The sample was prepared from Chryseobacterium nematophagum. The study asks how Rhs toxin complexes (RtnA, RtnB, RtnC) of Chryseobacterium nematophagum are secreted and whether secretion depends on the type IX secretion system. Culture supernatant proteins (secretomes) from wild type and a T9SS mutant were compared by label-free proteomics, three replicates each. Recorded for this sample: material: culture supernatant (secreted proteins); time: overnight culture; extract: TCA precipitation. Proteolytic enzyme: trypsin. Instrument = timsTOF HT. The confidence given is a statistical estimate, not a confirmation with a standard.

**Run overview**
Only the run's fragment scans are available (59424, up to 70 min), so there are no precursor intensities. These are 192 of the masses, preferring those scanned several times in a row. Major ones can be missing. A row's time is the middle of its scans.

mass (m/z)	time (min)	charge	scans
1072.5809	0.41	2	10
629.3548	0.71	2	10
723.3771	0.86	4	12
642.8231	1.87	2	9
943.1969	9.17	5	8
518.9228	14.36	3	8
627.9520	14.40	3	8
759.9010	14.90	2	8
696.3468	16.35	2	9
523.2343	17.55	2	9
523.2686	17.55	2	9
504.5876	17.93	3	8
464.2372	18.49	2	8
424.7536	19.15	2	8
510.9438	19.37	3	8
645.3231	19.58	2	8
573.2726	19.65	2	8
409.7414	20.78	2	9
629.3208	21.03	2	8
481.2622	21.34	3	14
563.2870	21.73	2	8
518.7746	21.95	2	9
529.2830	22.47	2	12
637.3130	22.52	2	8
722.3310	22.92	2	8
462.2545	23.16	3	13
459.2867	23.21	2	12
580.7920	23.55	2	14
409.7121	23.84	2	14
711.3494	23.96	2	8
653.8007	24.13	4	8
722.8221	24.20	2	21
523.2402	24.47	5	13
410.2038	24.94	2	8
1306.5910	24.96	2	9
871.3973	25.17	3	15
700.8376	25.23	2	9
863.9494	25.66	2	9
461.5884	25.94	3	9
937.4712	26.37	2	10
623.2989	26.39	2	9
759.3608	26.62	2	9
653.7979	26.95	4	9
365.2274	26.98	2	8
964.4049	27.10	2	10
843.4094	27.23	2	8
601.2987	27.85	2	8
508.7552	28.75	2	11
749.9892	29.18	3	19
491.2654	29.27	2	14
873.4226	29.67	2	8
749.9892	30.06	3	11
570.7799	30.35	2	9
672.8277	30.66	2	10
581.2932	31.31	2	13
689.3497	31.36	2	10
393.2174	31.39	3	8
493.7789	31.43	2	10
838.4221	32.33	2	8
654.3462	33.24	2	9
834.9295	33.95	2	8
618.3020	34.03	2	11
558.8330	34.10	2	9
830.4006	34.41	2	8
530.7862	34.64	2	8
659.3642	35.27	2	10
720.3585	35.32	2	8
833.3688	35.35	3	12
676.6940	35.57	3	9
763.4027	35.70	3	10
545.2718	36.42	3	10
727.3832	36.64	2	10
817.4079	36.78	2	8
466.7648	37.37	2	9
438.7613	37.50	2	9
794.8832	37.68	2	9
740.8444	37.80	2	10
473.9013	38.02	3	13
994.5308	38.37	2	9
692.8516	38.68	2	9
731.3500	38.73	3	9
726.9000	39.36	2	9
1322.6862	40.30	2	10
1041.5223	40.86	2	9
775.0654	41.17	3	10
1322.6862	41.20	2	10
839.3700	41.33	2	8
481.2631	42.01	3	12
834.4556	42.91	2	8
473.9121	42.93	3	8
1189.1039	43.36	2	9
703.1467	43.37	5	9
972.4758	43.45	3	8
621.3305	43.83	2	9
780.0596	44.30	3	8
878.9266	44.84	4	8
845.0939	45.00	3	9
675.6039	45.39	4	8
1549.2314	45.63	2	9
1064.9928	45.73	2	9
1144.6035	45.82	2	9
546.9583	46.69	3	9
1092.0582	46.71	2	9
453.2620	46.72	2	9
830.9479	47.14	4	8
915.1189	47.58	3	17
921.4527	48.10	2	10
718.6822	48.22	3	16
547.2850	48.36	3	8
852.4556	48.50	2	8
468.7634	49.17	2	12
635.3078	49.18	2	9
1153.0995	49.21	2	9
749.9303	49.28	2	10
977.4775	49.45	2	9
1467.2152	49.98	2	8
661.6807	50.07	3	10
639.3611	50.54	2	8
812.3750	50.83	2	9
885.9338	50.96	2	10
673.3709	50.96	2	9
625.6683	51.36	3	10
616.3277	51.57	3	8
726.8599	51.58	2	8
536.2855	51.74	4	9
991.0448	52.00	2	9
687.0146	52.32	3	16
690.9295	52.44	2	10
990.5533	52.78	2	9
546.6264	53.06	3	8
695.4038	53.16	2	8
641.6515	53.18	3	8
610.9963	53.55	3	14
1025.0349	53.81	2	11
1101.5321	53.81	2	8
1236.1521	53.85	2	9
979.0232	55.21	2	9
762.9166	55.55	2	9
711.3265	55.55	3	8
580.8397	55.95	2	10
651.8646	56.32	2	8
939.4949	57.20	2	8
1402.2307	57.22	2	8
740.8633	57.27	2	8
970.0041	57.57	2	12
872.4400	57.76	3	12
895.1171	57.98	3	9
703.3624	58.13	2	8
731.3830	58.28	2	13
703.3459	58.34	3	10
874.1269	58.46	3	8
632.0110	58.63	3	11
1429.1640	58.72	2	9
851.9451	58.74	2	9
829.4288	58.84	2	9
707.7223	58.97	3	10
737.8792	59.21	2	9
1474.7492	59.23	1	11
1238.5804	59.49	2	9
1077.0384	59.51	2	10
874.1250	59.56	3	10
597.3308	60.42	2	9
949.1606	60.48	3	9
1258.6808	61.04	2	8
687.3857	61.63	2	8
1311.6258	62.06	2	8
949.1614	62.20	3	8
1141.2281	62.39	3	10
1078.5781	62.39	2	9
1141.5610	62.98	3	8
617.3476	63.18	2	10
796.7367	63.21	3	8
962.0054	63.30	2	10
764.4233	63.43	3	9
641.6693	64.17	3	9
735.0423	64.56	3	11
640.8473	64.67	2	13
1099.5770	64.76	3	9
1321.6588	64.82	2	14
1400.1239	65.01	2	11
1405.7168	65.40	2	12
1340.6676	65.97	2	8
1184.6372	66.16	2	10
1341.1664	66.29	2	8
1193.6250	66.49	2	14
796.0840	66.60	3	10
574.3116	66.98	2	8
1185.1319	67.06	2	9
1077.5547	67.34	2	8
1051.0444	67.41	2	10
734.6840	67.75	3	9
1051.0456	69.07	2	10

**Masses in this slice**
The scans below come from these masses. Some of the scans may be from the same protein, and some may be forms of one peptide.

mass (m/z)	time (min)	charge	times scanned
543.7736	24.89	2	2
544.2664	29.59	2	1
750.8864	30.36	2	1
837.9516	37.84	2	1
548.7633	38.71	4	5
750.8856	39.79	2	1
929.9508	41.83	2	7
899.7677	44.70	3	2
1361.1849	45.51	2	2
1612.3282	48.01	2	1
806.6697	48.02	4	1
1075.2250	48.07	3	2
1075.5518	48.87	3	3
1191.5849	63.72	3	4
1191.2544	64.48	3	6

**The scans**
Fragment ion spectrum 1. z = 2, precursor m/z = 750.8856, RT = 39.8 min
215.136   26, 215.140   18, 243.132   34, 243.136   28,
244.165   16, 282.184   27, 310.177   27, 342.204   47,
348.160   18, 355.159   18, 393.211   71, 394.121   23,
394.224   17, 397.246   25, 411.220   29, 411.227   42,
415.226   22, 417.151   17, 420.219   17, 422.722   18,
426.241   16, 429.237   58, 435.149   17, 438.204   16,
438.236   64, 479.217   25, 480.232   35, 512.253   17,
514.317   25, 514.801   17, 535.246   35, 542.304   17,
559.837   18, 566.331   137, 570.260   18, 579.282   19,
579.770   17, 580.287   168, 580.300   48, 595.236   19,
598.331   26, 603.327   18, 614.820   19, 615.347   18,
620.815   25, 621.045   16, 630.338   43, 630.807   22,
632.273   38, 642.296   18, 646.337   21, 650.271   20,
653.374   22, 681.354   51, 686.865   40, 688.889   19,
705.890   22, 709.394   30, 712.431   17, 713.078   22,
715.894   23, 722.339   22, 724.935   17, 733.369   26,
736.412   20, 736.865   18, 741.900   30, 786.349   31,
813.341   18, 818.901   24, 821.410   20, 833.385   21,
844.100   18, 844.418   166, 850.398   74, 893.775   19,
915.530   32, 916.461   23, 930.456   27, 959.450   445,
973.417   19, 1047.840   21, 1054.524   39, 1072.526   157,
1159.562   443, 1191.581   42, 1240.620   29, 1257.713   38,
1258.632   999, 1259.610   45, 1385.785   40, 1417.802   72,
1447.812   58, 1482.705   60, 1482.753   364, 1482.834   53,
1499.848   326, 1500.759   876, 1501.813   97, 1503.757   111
Hits:
1. EIVSIDYDKQYK (confident)
Assignments:
y2 +YK	310.177
y3 +Q	438.236
y4 +K	566.331
y5 +D	681.354
y6 +Y	844.418
y6 2+	422.722
y7 +D	959.450
y7 2+	480.232
y8 +I	1072.526
y9 +S	1159.562
y9 2+	580.287
y10 +V	1258.632
b2 +EI	243.132
b3 +V	342.204
b4 +S	429.237
b10	1191.581
y8-H2O	1054.524
y10-H2O	1240.620
y10-H2O 2+	620.815
b4-H2O	411.227
a2	215.140
parent	1500.759
int SIDY	479.217

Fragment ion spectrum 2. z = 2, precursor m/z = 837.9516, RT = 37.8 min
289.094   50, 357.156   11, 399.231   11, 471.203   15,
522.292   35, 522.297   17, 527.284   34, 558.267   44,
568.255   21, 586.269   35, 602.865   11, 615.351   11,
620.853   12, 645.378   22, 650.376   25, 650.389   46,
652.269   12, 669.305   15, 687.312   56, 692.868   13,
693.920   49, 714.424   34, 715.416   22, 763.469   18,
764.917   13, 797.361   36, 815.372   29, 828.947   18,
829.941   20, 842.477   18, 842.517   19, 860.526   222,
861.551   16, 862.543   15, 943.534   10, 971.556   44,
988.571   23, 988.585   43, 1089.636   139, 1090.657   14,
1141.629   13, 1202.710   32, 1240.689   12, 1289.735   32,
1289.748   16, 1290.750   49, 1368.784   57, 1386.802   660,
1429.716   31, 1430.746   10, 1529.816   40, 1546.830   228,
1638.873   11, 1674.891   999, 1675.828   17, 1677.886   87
Hits:
1. GAC(cam)PSLTQPIKFEVK (confident)
Assignments:
y4	522.292
y5 +K	650.389
y6 +I	763.469
y7 +P	860.526
y8 +Q	988.585
y9 +T	1089.636
y10 +L	1202.710
y11 +S	1289.748
y11 2+	645.378
y12 +P	1386.802
y13 +C(cam)	1546.830
b3 +GAC(cam)	289.094
b6 +PSL	586.269
b7 +T	687.312
b8 +Q	815.372
b13	1429.716
y7-H2O	842.517
y8-NH3	971.556
y12-H2O	1368.784
y13-NH3	1529.816
y13-H2O 2+	764.917
b6-H2O	568.255
b7-H2O	669.305
b8-H2O	797.361
a6	558.267
parent-H2O 2+	828.947
parent	1674.891
int PSLTQ	527.284
int PIKFE	615.351
int PIKFEV	714.424

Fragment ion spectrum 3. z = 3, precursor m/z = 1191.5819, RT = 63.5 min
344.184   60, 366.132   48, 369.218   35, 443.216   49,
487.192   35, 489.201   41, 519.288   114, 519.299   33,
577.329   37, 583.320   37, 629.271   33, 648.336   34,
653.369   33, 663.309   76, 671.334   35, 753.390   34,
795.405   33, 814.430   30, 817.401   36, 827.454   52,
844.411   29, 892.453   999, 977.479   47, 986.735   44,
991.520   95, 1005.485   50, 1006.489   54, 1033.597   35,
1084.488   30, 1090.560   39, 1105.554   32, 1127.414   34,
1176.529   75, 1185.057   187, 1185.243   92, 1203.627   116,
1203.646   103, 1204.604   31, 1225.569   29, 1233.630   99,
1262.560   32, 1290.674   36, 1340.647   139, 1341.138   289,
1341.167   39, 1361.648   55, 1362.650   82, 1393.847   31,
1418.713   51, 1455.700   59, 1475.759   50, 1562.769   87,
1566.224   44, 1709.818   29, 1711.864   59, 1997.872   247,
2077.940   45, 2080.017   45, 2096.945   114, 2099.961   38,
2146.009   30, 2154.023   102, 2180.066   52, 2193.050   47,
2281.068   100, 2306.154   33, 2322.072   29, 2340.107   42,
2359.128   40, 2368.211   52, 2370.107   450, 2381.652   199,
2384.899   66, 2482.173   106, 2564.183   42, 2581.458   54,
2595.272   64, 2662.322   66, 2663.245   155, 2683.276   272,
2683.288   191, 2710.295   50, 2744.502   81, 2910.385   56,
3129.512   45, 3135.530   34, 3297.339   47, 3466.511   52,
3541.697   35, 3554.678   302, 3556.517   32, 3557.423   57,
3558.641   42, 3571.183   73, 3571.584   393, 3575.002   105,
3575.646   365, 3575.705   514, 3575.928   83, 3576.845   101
Hits:
1. QNTVGYSLNLISQSNDQFSLEQNVPFEGSTVR as its M+1 isotope (fairly confident)
Assignments:
y5	519.288
y6 +E	648.336
y7 +F	795.405
y8 +P	892.453
y9 +V	991.520
y10 +N	1105.554
y11 +Q	1233.630
y12 +E	1362.650
y13 +L	1475.759
y14 +S	1562.769
y15 +F	1709.818
y19	2154.023
y21 2+ +SQ	1185.057
y22 +I	2482.173
y23 +L	2595.272
y28	3129.512
b4	443.216
b6 +GY	663.309
b9 +SLN	977.479
b10 +L	1090.560
b11 +I	1203.646
b12 +S	1290.674
b13 +Q	1418.713
y21-NH3 2+	1176.529
b20-NH3	2193.050
b21-NH3	2322.072
b23-NH3	2564.183
b24-H2O	2662.322
b24-NH3	2663.245
parent-H2O 3+	1185.243

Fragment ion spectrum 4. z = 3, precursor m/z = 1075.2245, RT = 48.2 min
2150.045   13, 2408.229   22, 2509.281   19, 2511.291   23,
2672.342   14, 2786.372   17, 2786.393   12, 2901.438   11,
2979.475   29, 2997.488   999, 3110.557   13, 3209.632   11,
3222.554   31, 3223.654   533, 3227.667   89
Hits:
1. LIPNNYTGAYTLNGGGAC(cam)PSLTQPIKFEVK (tentative)
Assignments:
y23	2408.229
y24 +T	2509.281
y25 +Y	2672.342
y26 +N	2786.372
y28 +PN	2997.488
y29 +I	3110.557
y28-H2O	2979.475
parent	3223.654

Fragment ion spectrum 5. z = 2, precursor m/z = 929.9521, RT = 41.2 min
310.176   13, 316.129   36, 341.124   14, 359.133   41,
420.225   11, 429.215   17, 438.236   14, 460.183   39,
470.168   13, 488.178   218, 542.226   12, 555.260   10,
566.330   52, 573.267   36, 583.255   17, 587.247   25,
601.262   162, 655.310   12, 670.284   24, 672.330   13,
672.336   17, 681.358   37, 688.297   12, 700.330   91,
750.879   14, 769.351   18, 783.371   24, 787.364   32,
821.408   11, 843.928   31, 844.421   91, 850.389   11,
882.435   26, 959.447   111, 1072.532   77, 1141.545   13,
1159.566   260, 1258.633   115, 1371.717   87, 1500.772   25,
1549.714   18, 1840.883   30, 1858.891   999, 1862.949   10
Against scan 1, the neutral mass is about 358.13 Da heavier. Recurring here: that scan's y3, y4, y5, y6, y7, y8, y9 and y10. Moved by the same mass: scan 1's b2 to 601.262 (b5 here), b3 to 700.330 (b6 here), b4 to 787.364 (b7 here), b10 to 1549.714 (b13 here).
Hits:
1. GDWEIVSIDYDKQYK (confident)
Assignments:
y2 +YK	310.176
y3 +Q	438.236
y4 +K	566.330
y5 +D	681.358
y6 +Y	844.421
y7 +D	959.447
y8 +I	1072.532
y9 +S	1159.566
y10 +V	1258.633
y11 +I	1371.717
y12 +E	1500.772
y12 2+	750.879
y13 2+ +W	843.928
b3 +GDW	359.133
b4 +E	488.178
b5 +I	601.262
b6 +V	700.330
b7 +S	787.364
b13	1549.714
y3-H2O	420.225
y9-H2O	1141.545
b3-H2O	341.124
b4-H2O	470.168
b5-H2O	583.255
b7-H2O	769.351
b8-H2O	882.435
a4	460.183
a5	573.267
a6	672.336
parent	1858.891
int WE	316.129
int WEI	429.215

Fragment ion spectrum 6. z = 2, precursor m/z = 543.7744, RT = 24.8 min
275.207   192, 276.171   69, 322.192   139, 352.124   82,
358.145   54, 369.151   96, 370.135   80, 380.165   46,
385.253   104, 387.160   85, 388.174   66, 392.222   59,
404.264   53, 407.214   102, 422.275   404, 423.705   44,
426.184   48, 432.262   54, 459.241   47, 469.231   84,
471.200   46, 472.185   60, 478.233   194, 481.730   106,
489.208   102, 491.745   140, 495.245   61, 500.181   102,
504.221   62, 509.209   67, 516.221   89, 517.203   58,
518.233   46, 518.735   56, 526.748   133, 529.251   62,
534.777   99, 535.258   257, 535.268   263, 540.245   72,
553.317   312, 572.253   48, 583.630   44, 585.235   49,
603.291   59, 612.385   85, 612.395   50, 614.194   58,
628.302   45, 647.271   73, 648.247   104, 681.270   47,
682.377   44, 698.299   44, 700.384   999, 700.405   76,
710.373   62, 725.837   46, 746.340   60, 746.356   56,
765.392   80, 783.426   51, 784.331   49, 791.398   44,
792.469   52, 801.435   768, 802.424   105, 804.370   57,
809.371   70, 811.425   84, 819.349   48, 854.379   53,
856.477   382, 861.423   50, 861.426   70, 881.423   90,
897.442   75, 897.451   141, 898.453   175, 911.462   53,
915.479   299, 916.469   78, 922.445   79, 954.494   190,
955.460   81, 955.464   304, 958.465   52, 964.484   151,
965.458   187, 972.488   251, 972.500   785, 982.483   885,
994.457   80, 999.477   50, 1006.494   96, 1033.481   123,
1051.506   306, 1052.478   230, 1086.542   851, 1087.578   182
Hits:
1. NGNTFMFKK (confident)
Assignments:
y2 +KK	275.207
y3 +F	422.275
y4 +M	553.317
y5 +F	700.384
y6 +T	801.435
y7 +N	915.479
y8 +G	972.500
b4	387.160
y3-H2O	404.264
y6-H2O	783.426
y6-H2O 2+	392.222
y7-H2O	897.451
y7-NH3	898.453
y8-H2O	954.494
y8-NH3	955.464
y8-NH3 2+	478.233
b4-H2O	369.151
b4-NH3	370.135
b5-H2O	516.221
b5-NH3	517.203
b6-H2O	647.271
b6-NH3	648.247
parent-H2O 2+	534.777
parent-NH3 2+	535.258
parent	1086.542
int FK	276.171
int TFM	380.165
int MFK	407.214
int FMF	426.184

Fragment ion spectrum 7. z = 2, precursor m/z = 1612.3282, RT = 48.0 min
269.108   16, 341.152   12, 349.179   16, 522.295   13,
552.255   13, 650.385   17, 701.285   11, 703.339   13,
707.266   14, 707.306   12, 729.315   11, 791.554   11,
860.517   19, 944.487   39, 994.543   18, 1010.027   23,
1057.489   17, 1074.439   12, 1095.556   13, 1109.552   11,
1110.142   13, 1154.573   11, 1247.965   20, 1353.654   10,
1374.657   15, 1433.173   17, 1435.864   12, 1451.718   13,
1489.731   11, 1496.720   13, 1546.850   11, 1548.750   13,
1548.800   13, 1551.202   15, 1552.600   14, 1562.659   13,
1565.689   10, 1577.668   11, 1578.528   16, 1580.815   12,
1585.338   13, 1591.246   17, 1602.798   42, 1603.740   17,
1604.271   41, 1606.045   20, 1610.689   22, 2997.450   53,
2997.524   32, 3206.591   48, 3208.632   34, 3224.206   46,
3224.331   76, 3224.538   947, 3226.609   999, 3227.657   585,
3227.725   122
Relative to scan 2, this peptide measures about 1548.75 Da heavier. Shared peaks include that scan's y4, y5, y7 and y13.
Hits:
1. LIPNNYTGAYTLNGGGAC(cam)PSLTQPIKFEVK (tentative)
Assignments:
y4	522.295
y5 +K	650.385
y7 +PI	860.517
y13	1546.850
y28	2997.450
b9	944.487
b28 2+	1489.731

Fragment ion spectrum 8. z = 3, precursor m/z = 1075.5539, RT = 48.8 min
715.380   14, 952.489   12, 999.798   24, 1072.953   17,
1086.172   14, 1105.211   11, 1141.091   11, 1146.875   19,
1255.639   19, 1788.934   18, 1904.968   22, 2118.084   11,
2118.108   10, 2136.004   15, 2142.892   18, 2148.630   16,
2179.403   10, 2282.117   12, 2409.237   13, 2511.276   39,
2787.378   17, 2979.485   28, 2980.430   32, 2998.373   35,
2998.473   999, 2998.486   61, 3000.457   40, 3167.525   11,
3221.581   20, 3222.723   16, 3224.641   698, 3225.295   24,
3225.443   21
Hits:
1. LIPNNYTGAYTLN(deam)GGGAC(cam)PSLTQPIKFEVK (fairly confident)
Assignments:
y17	1788.934
y18 2+ +N(deam)	952.489
y20 +TL	2118.084
y21 2+ +Y	1141.091
y23 +GA	2409.237
y24 2+ +T	1255.639
y26 +NY	2787.378
y28 +PN	2998.473
b6	715.380
b21	2136.004
b28	2979.485
y28-H2O	2980.430
parent	3224.641

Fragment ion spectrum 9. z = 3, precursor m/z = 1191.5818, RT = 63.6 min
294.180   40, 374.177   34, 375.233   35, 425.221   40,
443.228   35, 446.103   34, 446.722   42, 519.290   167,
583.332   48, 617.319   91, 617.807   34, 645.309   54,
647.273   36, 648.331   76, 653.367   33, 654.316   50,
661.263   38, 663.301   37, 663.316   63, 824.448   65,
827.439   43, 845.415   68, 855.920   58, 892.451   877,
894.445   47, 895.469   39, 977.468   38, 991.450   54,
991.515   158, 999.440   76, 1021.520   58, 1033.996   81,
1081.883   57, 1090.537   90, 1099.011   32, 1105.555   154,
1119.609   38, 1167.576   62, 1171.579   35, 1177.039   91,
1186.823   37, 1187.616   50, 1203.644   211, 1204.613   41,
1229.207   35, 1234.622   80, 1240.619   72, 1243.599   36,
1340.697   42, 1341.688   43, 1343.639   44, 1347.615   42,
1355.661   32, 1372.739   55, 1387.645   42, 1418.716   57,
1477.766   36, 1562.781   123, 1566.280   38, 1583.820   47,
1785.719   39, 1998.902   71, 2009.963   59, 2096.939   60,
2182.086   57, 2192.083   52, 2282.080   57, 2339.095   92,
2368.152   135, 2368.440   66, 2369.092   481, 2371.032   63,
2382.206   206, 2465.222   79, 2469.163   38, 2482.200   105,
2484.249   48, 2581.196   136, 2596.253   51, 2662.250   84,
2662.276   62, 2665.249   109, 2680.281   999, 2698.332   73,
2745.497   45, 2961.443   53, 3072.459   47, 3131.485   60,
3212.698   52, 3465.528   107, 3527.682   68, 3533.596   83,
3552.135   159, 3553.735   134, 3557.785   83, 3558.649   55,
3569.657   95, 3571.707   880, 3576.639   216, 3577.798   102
Hits:
1. QNTVGYSLNLISQSNDQFSLEQNVPFEGSTVR as its M+1 isotope (fairly confident)
Assignments:
y3 +TVR	375.233
y5 +GS	519.290
y6 +E	648.331
y8 +PF	892.451
y8 2+	446.722
y9 +V	991.515
y10 +N	1105.555
y11 2+ +Q	617.319
y14 +SLE	1562.781
y18 2+	1033.996
y20 +QS	2282.080
y21 +S	2369.092
y22 +I	2482.200
y27	3072.459
b4	443.228
b6 +GY	663.316
b9 +SLN	977.468
b10 +L	1090.537
b11 +I	1203.644
b13 +SQ	1418.716
b18	2009.963
b21 +SLE	2339.095
b23 +QN	2581.196
b24 +V	2680.281
b4-H2O	425.221
b6-H2O	645.309
b8-H2O	845.415
b20-H2O	2192.083
b24-H2O	2662.276
parent	3571.707

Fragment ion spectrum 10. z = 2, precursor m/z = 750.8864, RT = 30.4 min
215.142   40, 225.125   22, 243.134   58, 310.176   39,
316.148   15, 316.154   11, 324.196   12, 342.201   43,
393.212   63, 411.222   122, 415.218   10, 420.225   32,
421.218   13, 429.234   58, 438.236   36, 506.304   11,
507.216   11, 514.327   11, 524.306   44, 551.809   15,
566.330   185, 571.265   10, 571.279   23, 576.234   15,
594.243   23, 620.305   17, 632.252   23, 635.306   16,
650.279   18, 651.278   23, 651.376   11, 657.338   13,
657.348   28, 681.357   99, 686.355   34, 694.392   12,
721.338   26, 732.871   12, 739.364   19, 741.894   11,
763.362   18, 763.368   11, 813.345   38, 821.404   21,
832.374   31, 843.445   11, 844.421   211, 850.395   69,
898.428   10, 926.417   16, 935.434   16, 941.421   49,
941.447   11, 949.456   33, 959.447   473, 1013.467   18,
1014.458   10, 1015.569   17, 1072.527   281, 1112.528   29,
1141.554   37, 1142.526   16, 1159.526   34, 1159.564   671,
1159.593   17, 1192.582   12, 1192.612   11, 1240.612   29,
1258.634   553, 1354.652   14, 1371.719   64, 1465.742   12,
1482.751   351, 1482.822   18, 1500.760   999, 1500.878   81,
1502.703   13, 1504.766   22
The same precursor as scan 1, but 9 min earlier. Recurring here: scan 1's y3, y4, y5, y6, y7, y8, y9 and y10.
Hits:
1. EIVSIDYDKQYK (confident)
Assignments:
y2 +YK	310.176
y3 +Q	438.236
y4 +K	566.330
y5 +D	681.357
y6 +Y	844.421
y7 +D	959.447
y8 +I	1072.527
y9 +S	1159.564
y10 +V	1258.634
y11 +I	1371.719
b2 +EI	243.134
b3 +V	342.201
b4 +S	429.234
b6 +ID	657.348
b8 +YD	935.434
b11 +KQY	1354.652
y3-H2O	420.225
y9-H2O	1141.554
y9-NH3	1142.526
y9-H2O 2+	571.279
y10-H2O	1240.612
b2-H2O	225.125
b3-H2O	324.196
b4-H2O	411.222
b5-H2O	524.306
a2	215.142
parent	1500.760
int SID	316.148
int VSID	415.218

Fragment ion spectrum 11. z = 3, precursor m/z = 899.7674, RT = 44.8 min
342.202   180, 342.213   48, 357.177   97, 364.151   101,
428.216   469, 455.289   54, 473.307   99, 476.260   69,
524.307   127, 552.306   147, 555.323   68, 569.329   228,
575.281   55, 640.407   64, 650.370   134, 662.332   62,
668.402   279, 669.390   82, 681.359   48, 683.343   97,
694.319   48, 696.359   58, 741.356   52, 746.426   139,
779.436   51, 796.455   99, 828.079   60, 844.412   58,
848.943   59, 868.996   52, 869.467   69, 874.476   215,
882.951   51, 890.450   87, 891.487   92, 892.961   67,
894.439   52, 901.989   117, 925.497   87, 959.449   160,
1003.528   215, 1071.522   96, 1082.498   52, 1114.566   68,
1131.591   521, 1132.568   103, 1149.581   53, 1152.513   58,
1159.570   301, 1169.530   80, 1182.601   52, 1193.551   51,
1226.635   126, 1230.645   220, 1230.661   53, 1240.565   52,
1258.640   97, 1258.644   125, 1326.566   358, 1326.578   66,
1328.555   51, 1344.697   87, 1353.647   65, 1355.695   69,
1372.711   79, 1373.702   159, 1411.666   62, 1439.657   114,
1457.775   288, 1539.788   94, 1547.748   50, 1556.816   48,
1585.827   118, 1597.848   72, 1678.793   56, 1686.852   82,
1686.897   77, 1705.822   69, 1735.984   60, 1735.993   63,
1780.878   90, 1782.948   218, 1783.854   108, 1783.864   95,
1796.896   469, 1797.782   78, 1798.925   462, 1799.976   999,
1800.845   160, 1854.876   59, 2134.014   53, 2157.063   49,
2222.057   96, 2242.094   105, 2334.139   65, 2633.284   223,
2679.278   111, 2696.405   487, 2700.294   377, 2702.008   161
Against scan 5, this peptide measures about 838.39 Da heavier. Recurring here: scan 5's y5, y6, y7, y9 and y10. Shifted by that mass: that scan's b4 to 1326.566 (b11 here), b5 to 1439.657 (b12 here).
Hits:
1. SEFLSM(ox)KGDWEIVSIDYDKQYK (fairly confident)
Assignments:
y5	681.359
y6 +Y	844.412
y7 +D	959.449
y9 +SI	1159.570
y10 +V	1258.640
y13 +WEI	1686.852
y17	2134.014
y19 +LS	2334.139
b3 +SEF	364.151
b11	1326.566
b12 +I	1439.657
y14-H2O	1783.854
y18-CH4SO	2157.063
a12	1411.666
Another precursor seems to contribute: LVELNVQEQC(cam)INVIK (2+, m/z 899.99): b3 342.202, b4 455.289, y4 473.307, b5 569.329, b6 668.402, y6 746.426, b7 796.455, b8 925.497, y8 1003.528, y9 1131.591, y10 1230.661, y11 1344.697, y12 1457.775, b13 1539.788

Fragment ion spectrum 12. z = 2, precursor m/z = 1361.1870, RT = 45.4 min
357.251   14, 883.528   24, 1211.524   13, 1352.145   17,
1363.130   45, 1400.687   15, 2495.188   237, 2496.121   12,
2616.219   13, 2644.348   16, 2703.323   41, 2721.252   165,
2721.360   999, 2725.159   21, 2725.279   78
Hits:
1. LIPNNYTGAYTLN(deam)GGGAC(cam)PSLTQPIK (tentative)
Assignments:
y3 +PIK	357.251
y8	883.528
y14	1400.687
y24	2495.188
parent	2721.360

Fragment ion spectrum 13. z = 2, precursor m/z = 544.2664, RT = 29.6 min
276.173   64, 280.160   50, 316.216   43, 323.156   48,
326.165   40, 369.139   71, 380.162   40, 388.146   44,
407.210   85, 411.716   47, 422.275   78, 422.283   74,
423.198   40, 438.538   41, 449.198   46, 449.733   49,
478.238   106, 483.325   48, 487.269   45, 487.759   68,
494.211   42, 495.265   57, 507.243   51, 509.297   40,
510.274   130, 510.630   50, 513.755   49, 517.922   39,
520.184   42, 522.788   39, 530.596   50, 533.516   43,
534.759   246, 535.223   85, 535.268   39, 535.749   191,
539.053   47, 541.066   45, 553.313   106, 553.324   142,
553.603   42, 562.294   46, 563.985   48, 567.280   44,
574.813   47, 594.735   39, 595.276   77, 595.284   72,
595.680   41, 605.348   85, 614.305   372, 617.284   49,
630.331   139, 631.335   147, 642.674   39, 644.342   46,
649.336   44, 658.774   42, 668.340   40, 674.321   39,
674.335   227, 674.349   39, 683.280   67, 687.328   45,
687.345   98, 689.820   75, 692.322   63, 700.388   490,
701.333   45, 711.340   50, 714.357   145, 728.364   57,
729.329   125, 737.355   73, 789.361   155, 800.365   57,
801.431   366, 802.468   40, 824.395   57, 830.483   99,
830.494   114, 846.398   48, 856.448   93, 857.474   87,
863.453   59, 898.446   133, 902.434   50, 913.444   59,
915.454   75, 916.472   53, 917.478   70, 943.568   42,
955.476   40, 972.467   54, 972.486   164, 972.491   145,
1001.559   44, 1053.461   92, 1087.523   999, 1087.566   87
Against scan 6, the neutral mass is about 0.98 Da heavier. Recurring here: scan 6's y3, y4, y5, y6 and y8. Moved by the same mass: scan 6's b4 to 388.146.
Hits:
1. N(deam)GNTFMFKK (fairly confident)
Assignments:
y3 +FKK	422.275
y4 +M	553.313
y5 +F	700.388
y6 +T	801.431
y8 +GN	972.491
b4	388.146
b5 +F	535.223
y7-NH3	898.446
y7-NH3 2+	449.733
y8-NH3	955.476
y8-NH3 2+	478.238
parent-H2O 2+	535.268
parent-NH3 2+	535.749
parent	1087.523
int TFM	380.162
int MFK	407.210

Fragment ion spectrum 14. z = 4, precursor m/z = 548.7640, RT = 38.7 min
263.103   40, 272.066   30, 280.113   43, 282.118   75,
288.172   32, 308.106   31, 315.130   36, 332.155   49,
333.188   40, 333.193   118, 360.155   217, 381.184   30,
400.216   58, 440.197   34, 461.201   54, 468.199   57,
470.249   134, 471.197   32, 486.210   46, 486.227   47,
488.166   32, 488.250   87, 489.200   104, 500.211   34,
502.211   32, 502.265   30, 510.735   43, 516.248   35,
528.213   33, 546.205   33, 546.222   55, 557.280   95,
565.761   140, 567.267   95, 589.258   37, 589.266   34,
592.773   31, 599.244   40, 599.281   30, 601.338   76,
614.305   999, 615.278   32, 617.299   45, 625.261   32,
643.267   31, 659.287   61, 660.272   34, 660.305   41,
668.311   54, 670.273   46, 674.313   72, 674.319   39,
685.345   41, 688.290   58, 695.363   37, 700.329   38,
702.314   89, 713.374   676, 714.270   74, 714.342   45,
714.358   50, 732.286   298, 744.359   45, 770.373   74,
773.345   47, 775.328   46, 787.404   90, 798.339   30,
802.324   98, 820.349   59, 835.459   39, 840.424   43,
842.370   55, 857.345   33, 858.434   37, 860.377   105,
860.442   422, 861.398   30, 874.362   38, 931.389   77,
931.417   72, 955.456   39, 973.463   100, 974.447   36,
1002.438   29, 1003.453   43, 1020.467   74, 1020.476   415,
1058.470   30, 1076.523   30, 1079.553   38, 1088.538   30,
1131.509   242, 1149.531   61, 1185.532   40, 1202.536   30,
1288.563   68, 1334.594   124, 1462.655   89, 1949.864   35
Hits:
1. IKPFDEGADAQC(cam)FVGSHWK (confident)
Assignments:
y2 +WK	333.193
y3 +H	470.249
y4 +S	557.280
y5 +G	614.305
y6 +V	713.374
y7 +F	860.442
y8 +C(cam)	1020.476
y8 2+	510.735
y11 +DAQ	1334.594
y13 +GA	1462.655
b5	601.338
b7 +EG	787.404
b8 +A	858.434
b9 +D	973.463
y6-H2O	695.363
y8-NH3	1003.453
y9-NH3	1131.509
y9-H2O 2+	565.761
y10-NH3	1202.536
y11-NH3 2+	659.287
b7-NH3	770.373
b8-H2O	840.424
b9-H2O	955.456
int FD	263.103
int C(cam)F-CO	280.113
int GSH	282.118
int C(cam)F	308.106
int DAQ	315.130
int PFD	360.155
int GSHW	468.199
int KPFD	488.250
int PFDE	489.200
int PFDEG	546.222

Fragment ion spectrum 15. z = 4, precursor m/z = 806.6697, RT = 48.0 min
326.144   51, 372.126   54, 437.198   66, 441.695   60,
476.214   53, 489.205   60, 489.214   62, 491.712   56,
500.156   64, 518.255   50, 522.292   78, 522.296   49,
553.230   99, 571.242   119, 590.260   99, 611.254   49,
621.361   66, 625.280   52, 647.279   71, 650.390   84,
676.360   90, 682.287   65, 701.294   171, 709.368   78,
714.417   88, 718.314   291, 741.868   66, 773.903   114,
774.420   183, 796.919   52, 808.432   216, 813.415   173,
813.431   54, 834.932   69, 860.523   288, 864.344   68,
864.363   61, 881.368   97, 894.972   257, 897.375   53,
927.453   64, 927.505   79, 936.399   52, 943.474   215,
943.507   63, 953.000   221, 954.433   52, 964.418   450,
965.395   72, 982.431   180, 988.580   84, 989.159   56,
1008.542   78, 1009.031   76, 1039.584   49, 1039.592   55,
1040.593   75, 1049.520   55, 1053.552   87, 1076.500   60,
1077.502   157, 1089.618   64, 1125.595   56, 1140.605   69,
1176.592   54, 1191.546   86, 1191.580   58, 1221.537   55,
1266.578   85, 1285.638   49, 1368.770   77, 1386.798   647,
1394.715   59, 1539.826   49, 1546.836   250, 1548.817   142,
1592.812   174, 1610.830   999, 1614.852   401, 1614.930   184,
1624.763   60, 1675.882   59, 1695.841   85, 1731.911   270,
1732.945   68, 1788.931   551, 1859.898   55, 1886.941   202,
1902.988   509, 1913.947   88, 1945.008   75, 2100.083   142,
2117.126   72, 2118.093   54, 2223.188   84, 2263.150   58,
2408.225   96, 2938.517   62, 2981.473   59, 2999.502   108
Compared with scan 8, the neutral mass is about 0.99 Da lighter. The peaks in common include scan 8's y17. Shifted by that mass, divided by the ion's charge: that scan's y20 to 2117.126, y21 2+ to 1140.605, y23 to 2408.225.
Hits:
1. LIPNNYTGAYTLNGGGAC(cam)PSLTQPIKFEVK (fairly confident)
Assignments:
y4	522.292
y5 +K	650.390
y7 +PI	860.523
y8 +Q	988.580
y9 +T	1089.618
y12 +PSL	1386.798
y13 +C(cam)	1546.836
y16 +GGA	1731.911
y17 +G	1788.931
y17 2+	894.972
y18 +N	1902.988
y19 2+ +L	1008.542
y20 +T	2117.126
y21 2+ +Y	1140.605
y23 +GA	2408.225
y12-H2O	1368.770
y18-NH3 2+	943.474
y20-NH3	2100.083
y21-NH3	2263.150
b9-NH3	927.453
b11-NH3	1191.580
int PNN	326.144
int PNNYT	590.260
int PNNYTG	647.279
int PIKFEV	714.417

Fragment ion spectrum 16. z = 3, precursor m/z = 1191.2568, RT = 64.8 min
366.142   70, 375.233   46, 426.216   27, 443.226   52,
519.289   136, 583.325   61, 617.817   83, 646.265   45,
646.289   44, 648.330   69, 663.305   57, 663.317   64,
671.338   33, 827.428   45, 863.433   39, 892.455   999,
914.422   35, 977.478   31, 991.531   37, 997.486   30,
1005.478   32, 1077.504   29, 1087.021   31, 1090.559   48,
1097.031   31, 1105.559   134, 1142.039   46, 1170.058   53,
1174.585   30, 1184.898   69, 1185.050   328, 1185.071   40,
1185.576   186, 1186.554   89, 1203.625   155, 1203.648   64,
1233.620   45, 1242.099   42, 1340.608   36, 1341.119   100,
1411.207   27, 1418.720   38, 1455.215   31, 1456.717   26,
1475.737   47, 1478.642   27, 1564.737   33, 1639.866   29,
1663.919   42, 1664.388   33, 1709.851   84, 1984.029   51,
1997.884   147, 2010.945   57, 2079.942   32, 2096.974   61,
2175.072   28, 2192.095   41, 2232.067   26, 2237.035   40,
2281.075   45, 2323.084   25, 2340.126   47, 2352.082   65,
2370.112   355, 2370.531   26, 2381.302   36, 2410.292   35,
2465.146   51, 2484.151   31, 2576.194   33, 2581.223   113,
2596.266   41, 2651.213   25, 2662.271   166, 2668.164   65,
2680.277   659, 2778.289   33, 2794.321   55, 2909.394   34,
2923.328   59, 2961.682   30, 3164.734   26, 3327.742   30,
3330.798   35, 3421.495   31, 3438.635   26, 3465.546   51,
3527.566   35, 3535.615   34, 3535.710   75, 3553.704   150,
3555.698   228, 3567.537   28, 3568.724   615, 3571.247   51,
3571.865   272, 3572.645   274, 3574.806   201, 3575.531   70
Hits:
1. QNTVGYSLNLISQSNDQFSLEQNVPFEGSTVR (confident)
Assignments:
y3 +TVR	375.233
y5 +GS	519.289
y6 +E	648.330
y8 +PF	892.455
y9 +V	991.531
y10 +N	1105.559
y11 +Q	1233.620
y13 +LE	1475.737
y15 +FS	1709.851
y19 2+	1077.504
y21 2+ +SQ	1185.050
y26	2909.394
y26 2+	1455.215
b4	443.226
b6 +GY	663.305
b8 +SL	863.433
b9 +N	977.478
b10 +L	1090.559
b11 +I	1203.648
b13 +SQ	1418.720
b19	2096.974
b23	2581.223
b24 +V	2680.277
y21-NH3	2352.082
y22-NH3	2465.146
b6-NH3	646.289
b19-NH3	2079.942
b20-H2O	2192.095
b24-H2O	2662.271
parent-NH3 3+	1185.576

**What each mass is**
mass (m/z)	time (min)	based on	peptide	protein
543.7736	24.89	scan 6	NGNTFMFKK	Uncharacterized protein (A0A3M7L867)
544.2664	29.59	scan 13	N(deam)GNTFMFKK	Uncharacterized protein (A0A3M7L867)
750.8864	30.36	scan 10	EIVSIDYDKQYK	Uncharacterized protein (A0A3M7L867)
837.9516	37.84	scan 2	GAC(cam)PSLTQPIKFEVK	Uncharacterized protein (A0A3M7L867)
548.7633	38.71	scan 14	IKPFDEGADAQC(cam)FVGSHWK	Uncharacterized protein (A0A3M7L867)
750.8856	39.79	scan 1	EIVSIDYDKQYK	Uncharacterized protein (A0A3M7L867)
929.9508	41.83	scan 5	GDWEIVSIDYDKQYK	Uncharacterized protein (A0A3M7L867)
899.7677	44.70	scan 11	SEFLSM(ox)KGDWEIVSIDYDKQYK	Uncharacterized protein (A0A3M7L867)
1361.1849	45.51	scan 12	LIPNNYTGAYTLN(deam)GGGAC(cam)PSLTQPIK (uncertain)	Uncharacterized protein (A0A3M7L867), if the peptide is right
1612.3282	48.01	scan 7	LIPNNYTGAYTLNGGGAC(cam)PSLTQPIKFEVK (uncertain)	Uncharacterized protein (A0A3M7L867), if the peptide is right
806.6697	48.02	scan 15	LIPNNYTGAYTLNGGGAC(cam)PSLTQPIKFEVK	Uncharacterized protein (A0A3M7L867)
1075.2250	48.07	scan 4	LIPNNYTGAYTLNGGGAC(cam)PSLTQPIKFEVK (uncertain)	Uncharacterized protein (A0A3M7L867), if the peptide is right
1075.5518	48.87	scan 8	LIPNNYTGAYTLN(deam)GGGAC(cam)PSLTQPIKFEVK	Uncharacterized protein (A0A3M7L867)
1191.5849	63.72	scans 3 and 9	QNTVGYSLNLISQSNDQFSLEQNVPFEGSTVR as its M+1 isotope	Uncharacterized protein (A0A3M7L867)
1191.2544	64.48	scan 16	QNTVGYSLNLISQSNDQFSLEQNVPFEGSTVR	Uncharacterized protein (A0A3M7L867)

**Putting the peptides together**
- Scans 1, 2, 3, 5, 6, 8, 9, 10, 11, 13, 14, 15 and 16: 8 peptides of Uncharacterized protein (D1632_14600, A0A3M7L867). These scans cover residues 33-112 and 121-152 of its 163 residues. Scans 4, 7 and 12 may belong here too.